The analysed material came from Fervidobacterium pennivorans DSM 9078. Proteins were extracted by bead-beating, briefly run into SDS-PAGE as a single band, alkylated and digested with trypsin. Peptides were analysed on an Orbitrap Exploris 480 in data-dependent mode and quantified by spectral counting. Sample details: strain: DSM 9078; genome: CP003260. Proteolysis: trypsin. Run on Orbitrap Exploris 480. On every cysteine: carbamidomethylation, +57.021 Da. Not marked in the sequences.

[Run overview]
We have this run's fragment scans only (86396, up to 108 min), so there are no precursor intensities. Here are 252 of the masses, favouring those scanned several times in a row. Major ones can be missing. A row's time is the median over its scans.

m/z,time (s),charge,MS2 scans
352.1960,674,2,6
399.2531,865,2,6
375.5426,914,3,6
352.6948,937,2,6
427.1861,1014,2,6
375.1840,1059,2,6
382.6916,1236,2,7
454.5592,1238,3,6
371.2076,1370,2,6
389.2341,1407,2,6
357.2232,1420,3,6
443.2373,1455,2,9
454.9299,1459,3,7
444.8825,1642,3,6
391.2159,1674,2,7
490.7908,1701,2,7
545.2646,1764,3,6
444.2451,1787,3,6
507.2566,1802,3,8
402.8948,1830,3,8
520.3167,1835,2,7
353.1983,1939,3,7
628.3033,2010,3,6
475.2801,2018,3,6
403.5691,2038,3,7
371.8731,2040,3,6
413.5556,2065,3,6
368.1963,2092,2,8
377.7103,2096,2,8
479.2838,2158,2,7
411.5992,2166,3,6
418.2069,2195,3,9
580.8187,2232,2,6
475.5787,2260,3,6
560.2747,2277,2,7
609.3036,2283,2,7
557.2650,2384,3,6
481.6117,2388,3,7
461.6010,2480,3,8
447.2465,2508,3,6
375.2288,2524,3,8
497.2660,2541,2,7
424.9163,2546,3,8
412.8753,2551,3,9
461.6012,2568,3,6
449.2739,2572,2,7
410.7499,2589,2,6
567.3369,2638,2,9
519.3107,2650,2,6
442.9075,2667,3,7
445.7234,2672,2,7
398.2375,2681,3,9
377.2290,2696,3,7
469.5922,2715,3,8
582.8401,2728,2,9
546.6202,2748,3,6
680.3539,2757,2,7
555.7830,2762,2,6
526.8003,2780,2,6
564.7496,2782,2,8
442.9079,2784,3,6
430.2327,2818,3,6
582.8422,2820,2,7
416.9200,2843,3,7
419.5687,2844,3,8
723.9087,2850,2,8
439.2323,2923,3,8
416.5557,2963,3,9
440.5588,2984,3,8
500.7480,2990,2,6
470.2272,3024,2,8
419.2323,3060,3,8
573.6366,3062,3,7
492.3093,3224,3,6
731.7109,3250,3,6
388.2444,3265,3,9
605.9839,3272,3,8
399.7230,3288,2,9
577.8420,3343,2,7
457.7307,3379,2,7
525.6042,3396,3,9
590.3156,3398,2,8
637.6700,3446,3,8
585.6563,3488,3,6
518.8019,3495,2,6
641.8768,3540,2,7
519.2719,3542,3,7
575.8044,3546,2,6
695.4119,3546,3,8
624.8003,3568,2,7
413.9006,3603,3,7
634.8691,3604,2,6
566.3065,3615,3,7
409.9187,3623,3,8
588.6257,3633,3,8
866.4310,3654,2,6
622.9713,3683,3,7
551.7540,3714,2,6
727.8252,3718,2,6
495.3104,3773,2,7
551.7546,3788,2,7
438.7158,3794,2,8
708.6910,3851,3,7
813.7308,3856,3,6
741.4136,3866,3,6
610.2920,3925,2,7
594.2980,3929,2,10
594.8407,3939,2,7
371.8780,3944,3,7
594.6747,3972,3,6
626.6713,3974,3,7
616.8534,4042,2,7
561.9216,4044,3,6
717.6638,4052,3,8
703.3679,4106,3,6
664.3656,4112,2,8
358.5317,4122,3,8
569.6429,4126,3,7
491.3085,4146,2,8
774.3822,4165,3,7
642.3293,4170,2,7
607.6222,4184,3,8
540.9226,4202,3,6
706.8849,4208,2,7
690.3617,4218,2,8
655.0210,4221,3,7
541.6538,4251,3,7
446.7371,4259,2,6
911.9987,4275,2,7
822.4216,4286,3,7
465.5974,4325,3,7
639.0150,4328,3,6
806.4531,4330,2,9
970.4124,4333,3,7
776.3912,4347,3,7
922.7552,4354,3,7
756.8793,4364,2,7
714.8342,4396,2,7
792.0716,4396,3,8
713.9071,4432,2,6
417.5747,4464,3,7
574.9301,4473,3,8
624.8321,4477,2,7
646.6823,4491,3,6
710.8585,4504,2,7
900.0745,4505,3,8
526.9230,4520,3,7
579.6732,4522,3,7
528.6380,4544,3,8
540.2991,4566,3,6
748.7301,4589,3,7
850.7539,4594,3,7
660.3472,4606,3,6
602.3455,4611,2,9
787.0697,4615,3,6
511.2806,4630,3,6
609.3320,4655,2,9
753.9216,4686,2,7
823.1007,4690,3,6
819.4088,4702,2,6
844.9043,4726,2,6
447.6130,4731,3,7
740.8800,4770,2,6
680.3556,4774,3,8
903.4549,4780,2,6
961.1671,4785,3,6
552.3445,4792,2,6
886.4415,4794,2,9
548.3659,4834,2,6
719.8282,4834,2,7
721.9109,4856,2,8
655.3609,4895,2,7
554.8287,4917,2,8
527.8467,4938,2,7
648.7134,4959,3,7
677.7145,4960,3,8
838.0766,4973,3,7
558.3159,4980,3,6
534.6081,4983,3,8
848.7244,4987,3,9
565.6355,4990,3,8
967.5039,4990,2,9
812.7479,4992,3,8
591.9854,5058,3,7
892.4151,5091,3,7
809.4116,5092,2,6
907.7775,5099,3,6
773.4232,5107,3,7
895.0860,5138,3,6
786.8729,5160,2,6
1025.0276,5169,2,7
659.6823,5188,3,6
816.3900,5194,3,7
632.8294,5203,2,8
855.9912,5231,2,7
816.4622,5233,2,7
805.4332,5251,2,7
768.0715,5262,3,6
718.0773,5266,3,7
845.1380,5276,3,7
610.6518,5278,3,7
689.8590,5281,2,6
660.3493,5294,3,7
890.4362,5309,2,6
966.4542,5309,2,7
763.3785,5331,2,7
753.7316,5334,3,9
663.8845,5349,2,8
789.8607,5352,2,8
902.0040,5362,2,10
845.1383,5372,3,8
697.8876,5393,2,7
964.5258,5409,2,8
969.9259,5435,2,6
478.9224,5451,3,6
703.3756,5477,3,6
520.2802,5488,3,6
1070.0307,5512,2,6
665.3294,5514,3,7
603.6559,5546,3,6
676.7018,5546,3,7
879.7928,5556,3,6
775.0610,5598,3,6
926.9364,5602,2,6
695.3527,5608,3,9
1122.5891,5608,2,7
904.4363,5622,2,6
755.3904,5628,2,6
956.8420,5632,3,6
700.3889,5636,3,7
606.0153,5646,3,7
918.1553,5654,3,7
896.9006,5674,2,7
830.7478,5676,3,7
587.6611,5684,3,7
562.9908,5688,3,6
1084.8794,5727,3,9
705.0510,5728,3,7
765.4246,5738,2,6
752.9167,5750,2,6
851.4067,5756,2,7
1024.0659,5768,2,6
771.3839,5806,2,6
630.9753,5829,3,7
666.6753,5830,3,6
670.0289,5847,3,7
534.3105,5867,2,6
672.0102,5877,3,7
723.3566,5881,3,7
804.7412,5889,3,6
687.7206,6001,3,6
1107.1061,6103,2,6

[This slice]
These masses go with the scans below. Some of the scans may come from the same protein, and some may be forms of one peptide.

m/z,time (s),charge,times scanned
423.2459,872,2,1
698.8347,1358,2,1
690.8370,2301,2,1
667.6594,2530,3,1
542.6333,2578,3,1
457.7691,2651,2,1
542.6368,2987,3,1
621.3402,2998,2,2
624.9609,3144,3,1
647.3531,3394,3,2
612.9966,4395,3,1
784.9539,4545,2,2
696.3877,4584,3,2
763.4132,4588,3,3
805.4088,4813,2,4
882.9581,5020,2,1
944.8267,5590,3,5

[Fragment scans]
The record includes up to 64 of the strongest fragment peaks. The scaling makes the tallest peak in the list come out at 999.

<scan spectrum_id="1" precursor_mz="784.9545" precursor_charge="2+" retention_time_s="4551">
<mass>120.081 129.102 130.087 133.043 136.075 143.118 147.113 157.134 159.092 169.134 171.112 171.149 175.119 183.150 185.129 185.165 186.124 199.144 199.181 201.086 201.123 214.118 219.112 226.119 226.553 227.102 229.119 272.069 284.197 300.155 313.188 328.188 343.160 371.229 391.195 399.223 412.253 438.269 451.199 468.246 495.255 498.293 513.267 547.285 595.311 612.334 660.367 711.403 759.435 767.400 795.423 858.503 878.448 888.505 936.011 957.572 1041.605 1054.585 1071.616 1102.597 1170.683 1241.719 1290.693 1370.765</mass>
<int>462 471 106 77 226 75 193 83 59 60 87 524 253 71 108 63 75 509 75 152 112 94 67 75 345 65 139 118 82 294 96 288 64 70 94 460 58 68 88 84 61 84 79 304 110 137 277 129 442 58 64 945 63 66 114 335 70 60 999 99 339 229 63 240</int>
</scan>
Fragment matches:
ion	m/z
y1 +R	175.12
y3 +SE	391.20
y5 +GV	547.29
y6 +I	660.37
y7 +V	759.44
y8 +V	858.50
y9 +V	957.57
y10 +N	1071.62
y11 +V	1170.68
y12 +A	1241.72
y13 +E	1370.77
b2 +VV	199.14
b3 +E	328.19
b4 +A	399.22
b5 +V	498.29
b6 +N	612.33
b7 +V	711.40
y10-NH3	1054.59
b6-NH3	595.31
a2	171.15
a4	371.23
int. AV-CO	143.12
int. AV	171.11
int. VN-CO	186.12
int. EA	201.09
int. VE-CO	201.12
int. VN	214.12
int. VE	229.12
int. VEA	300.16
int. VNV	313.19
int. VNVV	412.25
Best candidate: VVEAVNVVVIGVSER
Probability: 99%
Source protein: Asp23/Gls24 family envelope stress response protein (Ferpe_0333, H9UAD1)

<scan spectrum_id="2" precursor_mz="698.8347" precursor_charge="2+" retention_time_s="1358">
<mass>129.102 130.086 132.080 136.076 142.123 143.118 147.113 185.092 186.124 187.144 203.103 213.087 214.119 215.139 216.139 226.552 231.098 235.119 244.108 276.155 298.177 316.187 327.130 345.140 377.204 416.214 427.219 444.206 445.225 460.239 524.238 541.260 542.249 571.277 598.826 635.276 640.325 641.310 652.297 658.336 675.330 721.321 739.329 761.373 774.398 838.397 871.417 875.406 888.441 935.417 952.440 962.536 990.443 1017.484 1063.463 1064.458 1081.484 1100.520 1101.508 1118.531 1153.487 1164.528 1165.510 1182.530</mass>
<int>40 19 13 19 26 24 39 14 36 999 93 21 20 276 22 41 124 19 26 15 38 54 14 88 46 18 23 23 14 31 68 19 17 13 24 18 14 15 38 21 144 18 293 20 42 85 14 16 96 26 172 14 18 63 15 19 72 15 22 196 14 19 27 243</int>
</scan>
Fragment matches:
ion	m/z
y1 +K	147.11
y2 +E	276.16
y3 +T	377.20
y4 +M[Oxidation]	524.24
y5 +Q	652.30
y6 +S	739.33
y7 +V	838.40
y8 +N	952.44
y9 +E	1081.48
y10 +T	1182.53
b2 +TI	215.14
b3 +T	316.19
b4 +E	445.23
b6 +NV	658.34
y1-H2O	129.10
y1-NH3	130.09
y4-CH4SO	460.24
y5-NH3	635.28
y6-CH4SO	675.33
y6-H2O	721.32
y7-CH4SO	774.40
y8-CH4SO	888.44
y8-NH3	935.42
y9-CH4SO	1017.48
y9-H2O	1063.46
y9-NH3	1064.46
y10-CH4SO	1118.53
y10-H2O	1164.53
y10-NH3	1165.51
b3-H2O	298.18
b4-H2O	427.22
b5-H2O	541.26
b5-NH3	542.25
b6-H2O	640.33
b6-NH3	641.31
a2	187.14
int. NV-CO	186.12
int. TE-CO	203.10
int. TE-H2O	213.09
int. NV	214.12
int. TE	231.10
int. TEN-H2O	327.13
int. TEN	345.14
int. TENV	444.21
Best candidate: TITENVSQM[Oxidation]TEK
Probability: 99%
Source protein: Asp23/Gls24 family envelope stress response protein (Ferpe_0333, H9UAD1)

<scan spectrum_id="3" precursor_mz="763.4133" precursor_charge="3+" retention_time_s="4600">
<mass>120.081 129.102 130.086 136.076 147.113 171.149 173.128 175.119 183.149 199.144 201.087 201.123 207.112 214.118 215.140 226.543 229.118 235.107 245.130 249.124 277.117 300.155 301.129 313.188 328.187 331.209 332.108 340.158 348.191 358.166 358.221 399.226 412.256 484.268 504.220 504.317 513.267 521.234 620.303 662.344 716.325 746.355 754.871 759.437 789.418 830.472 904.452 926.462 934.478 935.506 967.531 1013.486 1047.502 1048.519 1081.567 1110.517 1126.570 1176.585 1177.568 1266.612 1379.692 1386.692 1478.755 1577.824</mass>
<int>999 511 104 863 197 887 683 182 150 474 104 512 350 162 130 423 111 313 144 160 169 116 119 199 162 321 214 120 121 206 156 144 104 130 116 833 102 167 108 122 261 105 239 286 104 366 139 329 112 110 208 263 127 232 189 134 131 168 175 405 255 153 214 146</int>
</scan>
Relative to scan 1, the neutral mass is about 719.32 Da heavier. Recurring here: scan 1's b2, b3 and b4. Shifted by that mass: scan 1's y3 to 1110.52 (y9 here), y5 to 1266.61 (y11 here), y6 to 1379.69 (y12 here), y7 to 1478.76 (y13 here), y8 to 1577.82 (y14 here).
Fragment matches:
ion	m/z
y3 +KNS	348.19
y9	1110.52
y11 +GV	1266.61
y12 +I	1379.69
y13 +V	1478.76
y14 +V	1577.82
y14 2+	789.42
b2 +VV	199.14
b3 +E	328.19
b4 +A	399.23
a2	171.15
int. VEA	300.16
int. VNV	313.19
int. VNVV	412.26
imm(F)	120.08
Best candidate: VVEAVNVVVIGVSEREFNKNS
Probability: 90%
Source protein: Asp23/Gls24 family envelope stress response protein (Ferpe_0333, H9UAD1)
Apparently also in the isolation window: YAAGADLKNPYLSPIYGDFSK, charge 3, m/z 764.05; its peaks: y1 147.11, b2 235.11, y6 716.33, b9 904.45, y8 926.46, y10 1126.57, y12 1386.69

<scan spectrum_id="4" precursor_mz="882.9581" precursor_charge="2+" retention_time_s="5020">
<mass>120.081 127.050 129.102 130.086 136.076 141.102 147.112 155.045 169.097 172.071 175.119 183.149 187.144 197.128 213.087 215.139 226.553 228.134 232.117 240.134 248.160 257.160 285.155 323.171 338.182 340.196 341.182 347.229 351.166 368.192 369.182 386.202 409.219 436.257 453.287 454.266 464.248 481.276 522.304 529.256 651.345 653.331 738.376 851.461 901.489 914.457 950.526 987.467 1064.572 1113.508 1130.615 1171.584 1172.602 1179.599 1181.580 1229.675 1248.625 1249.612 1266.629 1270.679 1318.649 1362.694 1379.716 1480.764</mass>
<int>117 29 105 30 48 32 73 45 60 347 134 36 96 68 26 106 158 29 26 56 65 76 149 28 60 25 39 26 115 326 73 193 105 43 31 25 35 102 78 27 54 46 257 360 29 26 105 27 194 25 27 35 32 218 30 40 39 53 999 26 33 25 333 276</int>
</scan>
Fragment matches:
ion	m/z
y1 +R	175.12
y2 +Y	338.18
y3 +A	409.22
y4 +I	522.30
y5 +E	651.35
y6 +S	738.38
y7 +I	851.46
y8 +V	950.53
y9 +N	1064.57
y10 +D	1179.60
y11 +S	1266.63
y12 +I	1379.72
y13 +T	1480.76
b2 +GN	172.07
b3 +I	285.16
b4 +T	386.20
b9	914.46
y11-H2O	1248.63
y11-NH3	1249.61
y12-NH3	1362.69
b2-NH3	155.05
b4-H2O	368.19
b5-H2O	481.28
a3	257.16
int. IT-CO	187.14
int. IT-H2O	197.13
int. IT	215.14
int. NI	228.13
imm(Y)	136.08
Best candidate: GNITISDNVISEIAYR
Probability: 99%
Source protein: Asp23/Gls24 family envelope stress response protein (Ferpe_0333, H9UAD1)

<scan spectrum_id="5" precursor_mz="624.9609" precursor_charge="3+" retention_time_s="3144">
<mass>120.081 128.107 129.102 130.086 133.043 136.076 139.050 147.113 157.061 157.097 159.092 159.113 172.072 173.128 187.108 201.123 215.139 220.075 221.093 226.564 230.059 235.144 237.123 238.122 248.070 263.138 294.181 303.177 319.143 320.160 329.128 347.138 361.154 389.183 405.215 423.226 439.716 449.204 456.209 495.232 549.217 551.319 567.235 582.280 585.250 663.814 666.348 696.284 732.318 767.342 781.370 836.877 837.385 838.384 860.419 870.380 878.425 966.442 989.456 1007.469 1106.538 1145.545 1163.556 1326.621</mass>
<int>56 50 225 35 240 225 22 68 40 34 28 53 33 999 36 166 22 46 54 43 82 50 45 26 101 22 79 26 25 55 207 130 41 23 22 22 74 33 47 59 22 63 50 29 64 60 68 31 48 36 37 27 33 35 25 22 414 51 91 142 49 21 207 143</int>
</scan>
Fragment matches:
ion	m/z
y1 +K	147.11
y2 +F	294.18
y3 +E	423.23
y4 +K	551.32
y5 +D	666.35
y6 +D	781.37
y7 +P	878.43
y7 2+	439.72
y8 +E	1007.47
y9 +V	1106.54
y10 +G	1163.56
y10 2+	582.28
y11 +Y	1326.62
y11 2+	663.81
y14 2+ +CSV	836.88
b2 +SI	201.12
b3 +C	361.15
b7	767.34
y1-H2O	129.10
y1-NH3	130.09
y3-H2O	405.22
y7-H2O	860.42
y8-H2O	989.46
y8-H2O 2+	495.23
y10-H2O	1145.55
a2	173.13
int. GV	157.10
int. SV-CO	159.11
int. SV	187.11
int. CS-CO	220.08
int. YG	221.09
int. CS-H2O	230.06
int. VY-CO	235.14
int. CS	248.07
int. VY	263.14
int. VYG	320.16
int. CSV-H2O	329.13
int. CSV	347.14
int. YGVE	449.20
int. PDDK	456.21
int. PDDKE	585.25
int. PDDKEF	732.32
imm(F)	120.08
imm(C(cam))	133.04
imm(Y)	136.08
y14 2+ isotope	837.39
Best candidate: SICSVYGVEPDDKEFK
Probability: 99%
Source protein: Asp23/Gls24 family envelope stress response protein (Ferpe_0333, H9UAD1)

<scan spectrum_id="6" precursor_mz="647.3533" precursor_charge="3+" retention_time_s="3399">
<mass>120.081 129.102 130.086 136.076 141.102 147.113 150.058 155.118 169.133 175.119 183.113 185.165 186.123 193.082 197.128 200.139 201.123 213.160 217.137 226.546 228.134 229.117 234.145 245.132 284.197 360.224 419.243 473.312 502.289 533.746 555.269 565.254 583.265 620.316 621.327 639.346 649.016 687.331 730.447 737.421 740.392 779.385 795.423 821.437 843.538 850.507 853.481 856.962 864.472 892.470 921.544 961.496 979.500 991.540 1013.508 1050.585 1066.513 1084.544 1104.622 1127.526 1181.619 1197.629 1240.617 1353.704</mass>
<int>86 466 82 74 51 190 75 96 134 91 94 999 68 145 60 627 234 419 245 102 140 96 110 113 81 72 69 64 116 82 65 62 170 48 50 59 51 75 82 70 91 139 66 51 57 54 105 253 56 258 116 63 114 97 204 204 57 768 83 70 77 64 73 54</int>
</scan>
Fragment matches:
ion	m/z
y1 +K	147.11
y3 +NV	360.22
y4 +I	473.31
y15 2+	856.96
b2 +NI	228.13
y1-H2O	129.10
y1-NH3	130.09
a2	200.14
Best candidate: NISVERTPEDNVIINVK
Probability: 90%
Source protein: Asp23/Gls24 family envelope stress response protein (Ferpe_0333, H9UAD1)

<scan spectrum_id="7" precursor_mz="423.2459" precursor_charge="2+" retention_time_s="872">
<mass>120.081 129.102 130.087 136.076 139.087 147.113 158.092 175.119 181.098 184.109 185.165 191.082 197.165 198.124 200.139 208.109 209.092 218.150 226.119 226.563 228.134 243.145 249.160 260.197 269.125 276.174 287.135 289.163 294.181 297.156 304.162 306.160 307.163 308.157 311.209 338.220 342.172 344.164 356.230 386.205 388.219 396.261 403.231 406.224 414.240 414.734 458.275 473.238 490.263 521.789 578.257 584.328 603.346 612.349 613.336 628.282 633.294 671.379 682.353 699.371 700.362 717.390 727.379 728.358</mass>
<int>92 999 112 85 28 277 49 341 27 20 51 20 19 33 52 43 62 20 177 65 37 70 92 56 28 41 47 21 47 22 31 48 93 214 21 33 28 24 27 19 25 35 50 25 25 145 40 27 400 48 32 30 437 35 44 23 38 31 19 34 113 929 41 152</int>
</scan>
Fragment matches:
ion	m/z
y1 +R	175.12
y2 +E	304.16
y3 +V	403.23
y4 +S	490.26
y5 +I	603.35
y6 +N	717.39
b2 +KN	243.15
b3 +I	356.23
b6 +SVE	671.38
y1-NH3	158.09
y2-NH3	287.14
y3-NH3	386.21
y4-NH3	473.24
y6-NH3	700.36
b2-NH3	226.12
b3-H2O	338.22
prec-H2O 2+	414.24
prec-NH3 2+	414.73
int. NI-CO	200.14
int. NI	228.13
Best candidate: KNISVER
Probability: 99%
Source protein: Asp23/Gls24 family envelope stress response protein (Ferpe_0333, H9UAD1)

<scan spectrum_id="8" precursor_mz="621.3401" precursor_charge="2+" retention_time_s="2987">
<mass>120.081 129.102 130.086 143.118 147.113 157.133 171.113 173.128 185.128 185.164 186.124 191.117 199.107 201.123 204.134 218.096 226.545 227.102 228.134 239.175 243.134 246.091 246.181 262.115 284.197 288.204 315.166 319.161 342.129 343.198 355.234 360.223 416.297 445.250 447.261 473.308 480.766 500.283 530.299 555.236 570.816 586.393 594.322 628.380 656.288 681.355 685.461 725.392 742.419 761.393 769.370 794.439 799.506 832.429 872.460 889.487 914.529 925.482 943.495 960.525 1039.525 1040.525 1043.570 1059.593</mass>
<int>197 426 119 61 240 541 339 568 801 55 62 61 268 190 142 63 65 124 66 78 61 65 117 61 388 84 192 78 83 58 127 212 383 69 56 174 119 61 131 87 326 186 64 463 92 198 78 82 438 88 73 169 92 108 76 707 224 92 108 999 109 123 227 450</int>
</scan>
Relative to scan 6, this peptide measures about 698.37 Da lighter. The peaks in common include scan 6's y1, y3 and y4.
Fragment matches:
ion	m/z
y1 +K	147.11
y2 +V	246.18
y3 +N	360.22
y4 +I	473.31
y5 +I	586.39
y6 +V	685.46
y7 +N	799.51
y8 +D	914.53
y9 +E	1043.57
y10 2+ +P	570.82
b2 +TP	199.11
b6	656.29
b7 +I	769.37
y1-H2O	129.10
y1-NH3	130.09
y3-NH3	343.20
a2	171.11
int. PED	342.13
Best candidate: TPEDNVIINVK
Probability: 99%
Source protein: Asp23/Gls24 family envelope stress response protein (Ferpe_0333, H9UAD1)

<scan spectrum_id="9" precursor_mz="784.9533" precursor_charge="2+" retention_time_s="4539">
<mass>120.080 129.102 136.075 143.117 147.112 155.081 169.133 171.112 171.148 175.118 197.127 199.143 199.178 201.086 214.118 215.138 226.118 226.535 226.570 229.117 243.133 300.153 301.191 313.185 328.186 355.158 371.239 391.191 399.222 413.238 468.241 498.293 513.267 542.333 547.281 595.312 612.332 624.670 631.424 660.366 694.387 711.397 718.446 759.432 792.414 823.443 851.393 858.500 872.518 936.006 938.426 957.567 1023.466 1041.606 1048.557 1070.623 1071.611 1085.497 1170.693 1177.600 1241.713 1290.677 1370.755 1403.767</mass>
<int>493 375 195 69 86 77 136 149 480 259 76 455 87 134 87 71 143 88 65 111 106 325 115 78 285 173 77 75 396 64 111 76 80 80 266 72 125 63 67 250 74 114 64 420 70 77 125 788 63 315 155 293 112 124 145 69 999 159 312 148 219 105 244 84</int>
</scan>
Same precursor as scan 1 and at about the same time. Recurring here: that scan's y5, y6, y7, y8, y9, y10, y12 and y13.
Fragment matches:
ion	m/z
y1 +R	175.12
y3 +SE	391.19
y5 +GV	547.28
y6 +I	660.37
y7 +V	759.43
y8 +V	858.50
y9 +V	957.57
y10 +N	1071.61
y12 +AV	1241.71
y13 +E	1370.76
b2 +VV	199.14
b3 +E	328.19
b4 +A	399.22
b5 +V	498.29
b6 +N	612.33
b7 +V	711.40
b6-NH3	595.31
a2	171.15
int. AV-CO	143.12
int. AV	171.11
int. EA	201.09
int. VN	214.12
int. VE	229.12
int. VEA	300.15
int. VNV	313.19
Best candidate: VVEAVNVVVIGVSER
Probability: 99%
Source protein: Asp23/Gls24 family envelope stress response protein (Ferpe_0333, H9UAD1)

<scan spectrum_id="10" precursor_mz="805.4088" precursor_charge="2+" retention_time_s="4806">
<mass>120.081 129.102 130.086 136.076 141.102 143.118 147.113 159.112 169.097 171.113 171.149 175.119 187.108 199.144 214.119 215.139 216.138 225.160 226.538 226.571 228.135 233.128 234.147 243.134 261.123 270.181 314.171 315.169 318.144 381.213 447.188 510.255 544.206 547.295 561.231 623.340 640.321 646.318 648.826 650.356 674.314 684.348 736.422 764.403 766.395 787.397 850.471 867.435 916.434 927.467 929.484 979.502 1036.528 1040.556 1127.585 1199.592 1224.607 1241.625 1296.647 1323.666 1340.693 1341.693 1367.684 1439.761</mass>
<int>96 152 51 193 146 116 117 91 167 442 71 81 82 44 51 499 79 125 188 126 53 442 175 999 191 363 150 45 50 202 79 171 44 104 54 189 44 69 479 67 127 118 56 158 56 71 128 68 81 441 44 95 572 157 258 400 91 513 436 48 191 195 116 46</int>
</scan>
Fragment matches:
ion	m/z
y1 +K	147.11
y2 +S	234.15
y3 +F	381.21
y4 +E	510.26
y5 +L	623.34
y6 +I	736.42
y7 +N	850.47
y8 +E	979.50
y9 +G	1036.53
y10 +Y	1199.59
y11 +P	1296.65
y11 2+	648.83
y12 +A	1367.68
y12 2+	684.35
b2 +LE	243.13
b3 +A	314.17
y1-H2O	129.10
y1-NH3	130.09
a2	215.14
int. AP-CO	141.10
int. AP	169.10
int. NI	228.14
int. PY-CO	233.13
int. PY	261.12
int. PYG	318.14
int. PYGE	447.19
int. PYGEN	561.23
int. PYGENI	674.31
imm(F)	120.08
imm(Y)	136.08
Best candidate: LEAPYGENILEFSK
Probability: 99%
Source protein: Asp23/Gls24 family envelope stress response protein (Ferpe_0333, H9UAD1)
Apparently also in the isolation window: VAVVNSLYNTNIFR, charge 2, m/z 805.44; its peaks: b2 171.11, y1 175.12, b3 270.18, y6 764.40, y7 927.47, y8 1040.56, y9 1127.59, y10 1241.63, y11 1340.69, y12 1439.76

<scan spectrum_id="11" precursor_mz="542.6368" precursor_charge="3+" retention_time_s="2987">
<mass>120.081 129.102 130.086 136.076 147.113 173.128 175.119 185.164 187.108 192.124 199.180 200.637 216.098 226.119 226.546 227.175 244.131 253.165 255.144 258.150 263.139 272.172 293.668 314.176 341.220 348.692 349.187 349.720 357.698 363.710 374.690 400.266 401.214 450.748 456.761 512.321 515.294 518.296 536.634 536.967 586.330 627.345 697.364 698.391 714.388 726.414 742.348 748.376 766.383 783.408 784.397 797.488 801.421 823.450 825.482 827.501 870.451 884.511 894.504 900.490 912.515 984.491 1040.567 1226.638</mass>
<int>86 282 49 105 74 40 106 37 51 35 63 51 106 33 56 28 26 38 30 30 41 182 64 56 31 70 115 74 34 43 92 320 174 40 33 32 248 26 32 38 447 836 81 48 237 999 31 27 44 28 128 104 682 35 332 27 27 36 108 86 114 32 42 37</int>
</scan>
Fragment matches: -
Best candidate: not identified

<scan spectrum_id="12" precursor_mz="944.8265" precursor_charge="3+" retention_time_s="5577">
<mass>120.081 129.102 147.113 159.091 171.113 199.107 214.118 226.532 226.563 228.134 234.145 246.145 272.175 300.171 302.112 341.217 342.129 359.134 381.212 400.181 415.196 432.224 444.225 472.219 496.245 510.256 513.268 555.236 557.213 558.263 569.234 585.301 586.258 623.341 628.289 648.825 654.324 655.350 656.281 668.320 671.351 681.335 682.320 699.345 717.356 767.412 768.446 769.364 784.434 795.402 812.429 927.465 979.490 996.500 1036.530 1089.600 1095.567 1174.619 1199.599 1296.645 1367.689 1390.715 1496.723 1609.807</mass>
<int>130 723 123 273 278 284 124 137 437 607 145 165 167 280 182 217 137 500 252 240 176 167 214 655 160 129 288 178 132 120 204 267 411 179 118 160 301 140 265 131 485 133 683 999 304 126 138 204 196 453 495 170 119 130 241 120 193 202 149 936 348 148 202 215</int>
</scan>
Compared with scan 10, the neutral mass is about 1222.65 Da heavier. The peaks in common include that scan's y3, y4, y5, y9, y10, y11, y11 2+ and y12.
Fragment matches:
ion	m/z
y1 +K	147.11
y2 +S	234.15
y3 +F	381.21
y4 +E	510.26
y5 +L	623.34
y9	1036.53
y10 +Y	1199.60
y11 +P	1296.65
y11 2+	648.83
y12 +A	1367.69
y13 +E	1496.72
y14 +L	1609.81
b2 +TP	199.11
b5 +EDN	557.21
b6 +V	656.28
b7 +I	769.36
b9 +IN	996.50
b10 +V	1095.57
y1-H2O	129.10
a2	171.11
a6	628.29
int. IIN	341.22
int. PED	342.13
int. PEDNV	555.24
int. PEDNVI	668.32
imm(F)	120.08
Best candidate: TPEDNVIINVKLEAPYGENILEFSK
Probability: 99%
Source protein: Asp23/Gls24 family envelope stress response protein (Ferpe_0333, H9UAD1)

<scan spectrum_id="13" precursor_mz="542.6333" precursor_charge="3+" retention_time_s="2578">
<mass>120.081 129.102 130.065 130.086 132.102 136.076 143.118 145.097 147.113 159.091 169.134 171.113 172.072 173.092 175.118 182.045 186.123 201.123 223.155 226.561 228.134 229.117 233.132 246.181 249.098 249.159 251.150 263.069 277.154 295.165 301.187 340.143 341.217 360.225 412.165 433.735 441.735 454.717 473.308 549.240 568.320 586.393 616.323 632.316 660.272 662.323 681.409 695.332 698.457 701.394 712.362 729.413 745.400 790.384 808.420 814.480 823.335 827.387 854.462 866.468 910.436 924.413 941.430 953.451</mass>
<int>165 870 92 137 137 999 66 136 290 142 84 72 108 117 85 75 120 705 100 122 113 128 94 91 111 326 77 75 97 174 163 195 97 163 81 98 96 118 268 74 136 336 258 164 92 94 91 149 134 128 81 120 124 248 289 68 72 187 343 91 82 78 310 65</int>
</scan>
Compared with scan 6, the neutral mass is about 314.16 Da lighter. The peaks in common include that scan's y1, y3 and y4.
Fragment matches:
ion	m/z
y1 +K	147.11
y2 +V	246.18
y3 +N	360.23
y4 +I	473.31
y5 +I	586.39
b2 +VE	229.12
b6	712.36
b7 +D	827.39
b8 +N	941.43
y1-H2O	129.10
y1-NH3	130.09
b6-NH3	695.33
b8-NH3	924.41
a2	201.12
int. IIN	341.22
Best candidate: VERTPEDNVIINVK
Probability: 99%
Source protein: Asp23/Gls24 family envelope stress response protein (Ferpe_0333, H9UAD1)

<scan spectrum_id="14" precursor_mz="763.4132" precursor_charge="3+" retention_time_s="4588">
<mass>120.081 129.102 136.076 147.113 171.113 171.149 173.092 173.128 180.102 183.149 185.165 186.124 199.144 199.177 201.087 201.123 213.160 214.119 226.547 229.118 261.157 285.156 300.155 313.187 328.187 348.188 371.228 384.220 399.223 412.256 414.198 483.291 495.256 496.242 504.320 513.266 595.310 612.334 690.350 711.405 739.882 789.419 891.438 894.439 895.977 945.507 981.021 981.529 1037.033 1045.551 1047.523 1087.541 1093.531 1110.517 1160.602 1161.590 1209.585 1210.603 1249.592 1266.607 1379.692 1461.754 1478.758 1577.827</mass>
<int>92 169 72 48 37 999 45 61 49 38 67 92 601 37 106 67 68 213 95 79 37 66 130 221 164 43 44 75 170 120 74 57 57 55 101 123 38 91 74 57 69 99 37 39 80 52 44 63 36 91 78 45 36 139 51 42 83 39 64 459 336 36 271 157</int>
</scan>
The same precursor as scan 3 and at about the same time. Recurring here: scan 3's b4, y3, y9, y11, y12, y13, y14 and y14 2+.
Fragment matches:
ion	m/z
y3 +KNS	348.19
y7	894.44
y9 +SE	1110.52
y10 +V	1209.59
y11 +G	1266.61
y12 +I	1379.69
y12 2+	690.35
y13 +V	1478.76
y13 2+	739.88
y14 +V	1577.83
y14 2+	789.42
y16 2+ +NV	895.98
y17 2+ +V	945.51
y18 2+ +A	981.02
y19 2+ +E	1045.55
b2 +VV	199.14
b3 +E	328.19
b4 +A	399.22
b6 +VN	612.33
b7 +V	711.41
y11-NH3	1249.59
y19-NH3 2+	1037.03
b6-NH3	595.31
a2	171.15
a4	371.23
int. AV	171.11
int. EA-CO	173.09
int. VI-CO	185.17
int. VN-CO	186.12
int. EA	201.09
int. VE-CO	201.12
int. VI	213.16
int. VN	214.12
int. VE	229.12
int. AVN	285.16
int. VEA	300.16
int. VNV	313.19
int. VNVV	412.26
int. EAVN	414.20
imm(F)	120.08
y18 2+ isotope	981.53
Best candidate: VVEAVNVVVIGVSEREFNKNS
Probability: 99%
Source protein: Asp23/Gls24 family envelope stress response protein (Ferpe_0333, H9UAD1)

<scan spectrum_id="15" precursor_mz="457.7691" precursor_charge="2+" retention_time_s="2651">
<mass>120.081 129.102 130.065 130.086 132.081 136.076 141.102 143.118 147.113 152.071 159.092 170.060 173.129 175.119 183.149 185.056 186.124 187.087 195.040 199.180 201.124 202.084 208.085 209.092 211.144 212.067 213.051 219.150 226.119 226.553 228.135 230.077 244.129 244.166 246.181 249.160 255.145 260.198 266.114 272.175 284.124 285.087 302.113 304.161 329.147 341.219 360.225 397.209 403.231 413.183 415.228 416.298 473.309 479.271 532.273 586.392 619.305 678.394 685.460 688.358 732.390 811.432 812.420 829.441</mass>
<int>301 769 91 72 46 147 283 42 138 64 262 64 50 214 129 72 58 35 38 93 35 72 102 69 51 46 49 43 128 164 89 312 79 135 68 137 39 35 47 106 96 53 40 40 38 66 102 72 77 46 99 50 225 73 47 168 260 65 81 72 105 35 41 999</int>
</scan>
Compared with scan 8, the neutral mass is about 327.14 Da lighter. Recurring here: that scan's y1, y2, y3, y4, y5 and y6. Shifted by that mass: scan 8's b6 to 329.15 (b3 here).
Fragment matches:
ion	m/z
y1 +K	147.11
y2 +V	246.18
y3 +N	360.23
y4 +I	473.31
y5 +I	586.39
y6 +V	685.46
b2 +DN	230.08
b3 +V	329.15
y1-H2O	129.10
y1-NH3	130.09
b2-H2O	212.07
b2-NH3	213.05
a2	202.08
Best candidate: DNVIINVK
Probability: 99%
Source protein: Asp23/Gls24 family envelope stress response protein (Ferpe_0333, H9UAD1)

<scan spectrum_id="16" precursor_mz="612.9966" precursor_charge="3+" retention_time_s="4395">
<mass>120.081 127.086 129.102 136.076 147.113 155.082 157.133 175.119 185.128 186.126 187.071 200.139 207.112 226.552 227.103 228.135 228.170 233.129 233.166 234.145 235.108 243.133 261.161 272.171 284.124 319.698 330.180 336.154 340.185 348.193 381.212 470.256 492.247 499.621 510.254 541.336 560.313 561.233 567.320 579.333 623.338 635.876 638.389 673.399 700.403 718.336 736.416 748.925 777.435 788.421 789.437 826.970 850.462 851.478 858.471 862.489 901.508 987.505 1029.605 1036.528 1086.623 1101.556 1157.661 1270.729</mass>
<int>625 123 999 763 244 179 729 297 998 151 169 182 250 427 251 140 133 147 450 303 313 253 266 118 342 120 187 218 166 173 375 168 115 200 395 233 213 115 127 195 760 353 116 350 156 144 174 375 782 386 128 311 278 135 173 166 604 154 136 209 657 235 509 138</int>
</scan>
Against scan 10, this peptide measures about 227.16 Da heavier. Shared peaks include scan 10's y1, y2, y3, y4, y5, y6, y7 and y9. Moved by the same mass: scan 10's b3 to 541.34 (b5 here).
Fragment matches:
ion	m/z
y1 +K	147.11
y2 +S	234.15
y3 +F	381.21
y4 +E	510.25
y5 +L	623.34
y6 +I	736.42
y7 +N	850.46
y9 +GE	1036.53
b2 +VK	228.17
b5 +LEA	541.34
b6 +P	638.39
b6 2+	319.70
b8 +YG	858.47
b9 +E	987.51
b10 +N	1101.56
y1-H2O	129.10
y4-H2O	492.25
int. PYGEN	561.23
imm(F)	120.08
imm(Y)	136.08
Best candidate: VKLEAPYGENILEFSK
Probability: 99%
Source protein: Asp23/Gls24 family envelope stress response protein (Ferpe_0333, H9UAD1)

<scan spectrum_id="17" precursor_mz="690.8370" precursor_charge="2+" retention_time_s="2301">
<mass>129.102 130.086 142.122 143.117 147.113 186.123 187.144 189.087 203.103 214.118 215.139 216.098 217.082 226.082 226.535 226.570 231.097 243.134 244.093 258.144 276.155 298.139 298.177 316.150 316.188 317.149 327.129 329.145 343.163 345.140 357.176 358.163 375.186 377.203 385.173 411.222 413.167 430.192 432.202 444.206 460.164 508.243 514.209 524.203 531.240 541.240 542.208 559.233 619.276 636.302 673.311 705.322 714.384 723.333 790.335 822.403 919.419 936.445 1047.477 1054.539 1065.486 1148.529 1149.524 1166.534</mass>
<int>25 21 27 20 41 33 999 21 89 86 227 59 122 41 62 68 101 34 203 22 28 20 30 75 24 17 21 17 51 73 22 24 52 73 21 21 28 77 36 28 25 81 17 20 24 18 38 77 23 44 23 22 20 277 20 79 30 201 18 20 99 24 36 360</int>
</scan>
Relative to scan 2, the neutral mass is about 16.00 Da lighter. The peaks in common include scan 2's b2, b3, y1, y2 and y3. Shifted by that mass: that scan's y4 to 508.24, y5 to 636.30, y6 to 723.33, y7 to 822.40, y8 to 936.45.
Fragment matches:
ion	m/z
y1 +K	147.11
y2 +E	276.16
y3 +T	377.20
y4 +M	508.24
y5 +Q	636.30
y6 +S	723.33
y7 +V	822.40
y8 +N	936.45
y9 +E	1065.49
y10 +T	1166.53
b2 +TI	215.14
b3 +T	316.19
y1-H2O	129.10
y1-NH3	130.09
y2-H2O	258.14
y5-NH3	619.28
y6-H2O	705.32
y8-NH3	919.42
y9-H2O	1047.48
y10-H2O	1148.53
b3-H2O	298.18
a2	187.14
int. NV-CO	186.12
int. TE-CO	203.10
int. NV	214.12
int. SQ	216.10
int. EN-H2O	226.08
int. TE	231.10
int. EN	244.09
int. TEN-H2O	327.13
int. ENV	343.16
int. TEN	345.14
int. ENVS	430.19
int. TENV	444.21
Best candidate: TITENVSQMTEK
Probability: 99%
Source protein: Asp23/Gls24 family envelope stress response protein (Ferpe_0333, H9UAD1)

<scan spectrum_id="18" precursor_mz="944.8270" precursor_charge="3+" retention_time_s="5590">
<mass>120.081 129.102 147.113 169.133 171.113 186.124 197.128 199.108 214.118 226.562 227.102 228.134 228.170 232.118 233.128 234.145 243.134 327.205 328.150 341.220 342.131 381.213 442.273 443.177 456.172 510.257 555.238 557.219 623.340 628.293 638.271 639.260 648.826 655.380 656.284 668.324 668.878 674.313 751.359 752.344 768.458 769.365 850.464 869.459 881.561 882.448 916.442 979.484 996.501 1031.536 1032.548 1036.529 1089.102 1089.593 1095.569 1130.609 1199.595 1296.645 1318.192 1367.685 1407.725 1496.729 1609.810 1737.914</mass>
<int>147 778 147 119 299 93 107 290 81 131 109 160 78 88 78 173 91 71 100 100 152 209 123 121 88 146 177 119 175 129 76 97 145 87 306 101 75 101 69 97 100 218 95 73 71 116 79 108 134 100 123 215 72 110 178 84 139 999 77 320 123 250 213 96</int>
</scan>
Same precursor as scan 12 and at about the same time. Shared peaks include scan 12's y5, y9, y10, y11, y11 2+, y12, y13 and y14.
Fragment matches:
ion	m/z
y1 +K	147.11
y2 +S	234.15
y3 +F	381.21
y4 +E	510.26
y5 +L	623.34
y7 +NI	850.46
y9 +GE	1036.53
y10 +Y	1199.60
y11 +P	1296.65
y11 2+	648.83
y12 +A	1367.69
y13 +E	1496.73
y14 +L	1609.81
y15 +K	1737.91
y15 2+	869.46
y18 2+ +INV	1032.55
y19 2+ +I	1089.10
b2 +TP	199.11
b3 +E	328.15
b4 +D	443.18
b5 +N	557.22
b6 +V	656.28
b7 +I	769.37
b8 +I	882.45
b9 +N	996.50
b10 +V	1095.57
b12 2+ +KL	668.88
y1-H2O	129.10
b6-H2O	638.27
b6-NH3	639.26
b7-H2O	751.36
b7-NH3	752.34
b9-NH3	979.48
a2	171.11
a6	628.29
int. NV-CO	186.12
int. NV	214.12
int. PE	227.10
int. IN	228.13
int. VK	228.17
int. LE	243.13
int. NVI	327.21
int. IIN	341.22
int. PED	342.13
int. PEDN	456.17
int. PEDNV	555.24
int. PEDNVI	668.32
int. PYGENI	674.31
imm(F)	120.08
Best candidate: TPEDNVIINVKLEAPYGENILEFSK
Probability: 99%
Source protein: Asp23/Gls24 family envelope stress response protein (Ferpe_0333, H9UAD1)

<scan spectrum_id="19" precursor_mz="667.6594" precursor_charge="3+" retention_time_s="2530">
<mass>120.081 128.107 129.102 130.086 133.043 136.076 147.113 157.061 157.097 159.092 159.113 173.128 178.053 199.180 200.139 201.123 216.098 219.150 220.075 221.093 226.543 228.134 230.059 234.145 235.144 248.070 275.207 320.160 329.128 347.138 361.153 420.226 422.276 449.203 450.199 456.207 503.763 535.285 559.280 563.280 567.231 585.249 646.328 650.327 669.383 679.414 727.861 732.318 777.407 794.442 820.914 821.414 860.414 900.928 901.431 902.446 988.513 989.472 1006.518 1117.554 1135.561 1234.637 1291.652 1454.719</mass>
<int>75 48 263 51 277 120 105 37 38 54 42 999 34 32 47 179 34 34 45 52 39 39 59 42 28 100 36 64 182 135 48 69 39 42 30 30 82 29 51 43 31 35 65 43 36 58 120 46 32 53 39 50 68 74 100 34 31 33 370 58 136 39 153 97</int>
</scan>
Against scan 5, the neutral mass is about 128.10 Da heavier. Recurring here: that scan's b2, b3 and y1. Shifted by that mass, divided by the ion's charge: scan 5's y2 to 422.28 (y3 here), y4 to 679.41 (y5 here), y5 to 794.44 (y6 here), y7 to 1006.52 (y8 here), y7 2+ to 503.76 (y8 2+ here).
Fragment matches:
ion	m/z
y1 +K	147.11
y2 +K	275.21
y3 +F	422.28
y5 +KE	679.41
y6 +D	794.44
y8 +PD	1006.52
y8 2+	503.76
y9 +E	1135.56
y10 +V	1234.64
y11 +G	1291.65
y11 2+	646.33
y12 +Y	1454.72
y12 2+	727.86
y14 2+ +SV	820.91
y15 2+ +C	900.93
b2 +SI	201.12
b3 +C	361.15
y1-H2O	129.10
y1-NH3	130.09
y8-H2O	988.51
y9-H2O	1117.55
y9-H2O 2+	559.28
a2	173.13
int. GV	157.10
int. CS-CO	220.08
int. YG	221.09
int. CS-H2O	230.06
int. CS	248.07
int. VYG	320.16
int. CSV-H2O	329.13
int. CSV	347.14
int. YGVE	449.20
int. PDDK	456.21
int. PDDKE	585.25
int. PDDKEF	732.32
imm(F)	120.08
imm(C(cam))	133.04
imm(Y)	136.08
y14 2+ isotope	821.41
y15 2+ isotope	901.43
Best candidate: SICSVYGVEPDDKEFKK
Probability: 99%
Source protein: Asp23/Gls24 family envelope stress response protein (Ferpe_0333, H9UAD1)

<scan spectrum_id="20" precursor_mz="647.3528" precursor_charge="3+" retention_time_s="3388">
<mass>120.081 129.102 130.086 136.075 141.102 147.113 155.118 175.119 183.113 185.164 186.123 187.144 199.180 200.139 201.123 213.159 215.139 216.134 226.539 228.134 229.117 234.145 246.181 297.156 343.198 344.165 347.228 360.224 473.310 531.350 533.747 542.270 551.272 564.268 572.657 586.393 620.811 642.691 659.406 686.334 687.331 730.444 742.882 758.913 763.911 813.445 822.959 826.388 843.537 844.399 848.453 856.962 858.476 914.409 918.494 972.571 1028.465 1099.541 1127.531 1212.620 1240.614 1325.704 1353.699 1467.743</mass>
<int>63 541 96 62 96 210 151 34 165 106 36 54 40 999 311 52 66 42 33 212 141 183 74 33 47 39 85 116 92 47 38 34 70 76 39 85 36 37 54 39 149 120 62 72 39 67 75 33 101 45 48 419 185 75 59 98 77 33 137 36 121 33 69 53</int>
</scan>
Same precursor as scan 6 and at about the same time. The peaks in common include that scan's b2, y1, y3, y4 and y15 2+.
Fragment matches:
ion	m/z
y1 +K	147.11
y2 +V	246.18
y3 +N	360.22
y4 +I	473.31
y5 +I	586.39
y13 2+	763.91
y14 2+ +V	813.45
y15 2+ +S	856.96
b2 +NI	228.13
b13	1467.74
y1-H2O	129.10
y1-NH3	130.09
y3-NH3	343.20
y15-NH3 2+	848.45
b3-H2O	297.16
a2	200.14
Best candidate: NISVERTPEDNVIINVK
Probability: 99%
Source protein: Asp23/Gls24 family envelope stress response protein (Ferpe_0333, H9UAD1)

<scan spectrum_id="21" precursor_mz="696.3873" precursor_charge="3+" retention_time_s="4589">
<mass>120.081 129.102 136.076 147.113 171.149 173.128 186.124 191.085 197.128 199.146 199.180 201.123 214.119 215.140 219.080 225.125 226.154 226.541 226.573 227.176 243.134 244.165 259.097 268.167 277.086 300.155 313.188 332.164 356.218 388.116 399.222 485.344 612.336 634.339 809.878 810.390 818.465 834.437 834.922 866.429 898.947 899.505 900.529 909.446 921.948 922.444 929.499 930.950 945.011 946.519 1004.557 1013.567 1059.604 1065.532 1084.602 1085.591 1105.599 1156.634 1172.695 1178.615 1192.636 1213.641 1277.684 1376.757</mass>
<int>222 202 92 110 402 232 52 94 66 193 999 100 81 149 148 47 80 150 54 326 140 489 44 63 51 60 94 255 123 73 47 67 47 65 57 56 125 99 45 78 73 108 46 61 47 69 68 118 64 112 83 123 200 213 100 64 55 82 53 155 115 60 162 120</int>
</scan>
Compared with scan 14, the neutral mass is about 201.08 Da lighter. Recurring here: scan 14's b2, b4 and b6. Shifted by that mass: scan 14's y3 to 147.11 (y1 here), y9 to 909.45 (y7 here), y11 to 1065.53 (y9 here), y12 to 1178.62 (y10 here), y13 to 1277.68 (y11 here).
Fragment matches:
ion	m/z
y1 +K	147.11
y7	909.45
y9 +GV	1065.53
y10 +I	1178.62
y11 +V	1277.68
y12 +V	1376.76
y17 2+	945.01
b2 +VV	199.15
b4 +EA	399.22
b6 +VN	612.34
y1-H2O	129.10
a2	171.15
int. VEA	300.16
int. VNV	313.19
imm(F)	120.08
Best candidate: VVEAVNVVVIGVSEREFNK
Probability: 99%
Source protein: Asp23/Gls24 family envelope stress response protein (Ferpe_0333, H9UAD1)
Apparently also in the isolation window: M[Oxidation]AILQALSEGITK, charge 2, m/z 695.88; its peaks: b2 219.08, b3 332.16, y6 634.34, y8 818.47, y9 946.52, y10 1059.60, y11 1172.70

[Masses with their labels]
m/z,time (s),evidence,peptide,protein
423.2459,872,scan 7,KNISVER,Asp23/Gls24 family envelope stress response protein (H9UAD1)
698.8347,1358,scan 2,TITENVSQM[Oxidation]TEK,Asp23/Gls24 family envelope stress response protein (H9UAD1)
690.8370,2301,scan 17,TITENVSQMTEK,Asp23/Gls24 family envelope stress response protein (H9UAD1)
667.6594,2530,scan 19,SICSVYGVEPDDKEFKK,Asp23/Gls24 family envelope stress response protein (H9UAD1)
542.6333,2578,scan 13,VERTPEDNVIINVK,Asp23/Gls24 family envelope stress response protein (H9UAD1)
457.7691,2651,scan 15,DNVIINVK,Asp23/Gls24 family envelope stress response protein (H9UAD1)
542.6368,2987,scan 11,unknown,-
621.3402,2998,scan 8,TPEDNVIINVK,Asp23/Gls24 family envelope stress response protein (H9UAD1)
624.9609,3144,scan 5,SICSVYGVEPDDKEFK,Asp23/Gls24 family envelope stress response protein (H9UAD1)
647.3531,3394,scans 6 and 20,NISVERTPEDNVIINVK,Asp23/Gls24 family envelope stress response protein (H9UAD1)
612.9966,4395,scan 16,VKLEAPYGENILEFSK,Asp23/Gls24 family envelope stress response protein (H9UAD1)
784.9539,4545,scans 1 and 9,VVEAVNVVVIGVSER,Asp23/Gls24 family envelope stress response protein (H9UAD1)
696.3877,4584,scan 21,VVEAVNVVVIGVSEREFNK,Asp23/Gls24 family envelope stress response protein (H9UAD1)
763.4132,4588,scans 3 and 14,VVEAVNVVVIGVSEREFNKNS,Asp23/Gls24 family envelope stress response protein (H9UAD1)
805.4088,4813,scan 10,LEAPYGENILEFSK,Asp23/Gls24 family envelope stress response protein (H9UAD1)
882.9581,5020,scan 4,GNITISDNVISEIAYR,Asp23/Gls24 family envelope stress response protein (H9UAD1)
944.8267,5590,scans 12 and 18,TPEDNVIINVKLEAPYGENILEFSK,Asp23/Gls24 family envelope stress response protein (H9UAD1)

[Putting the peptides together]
- Scans 1, 2, 3, 4, 5, 6, 7, 8, 9, 10, 12, 13, 14, 15, 16, 17, 18, 19, 20 and 21: 15 peptides of Asp23/Gls24 family envelope stress response protein (Ferpe_0333, H9UAD1). These scans cover residues 2-34, 37-68 and 73-105 of its 105 residues.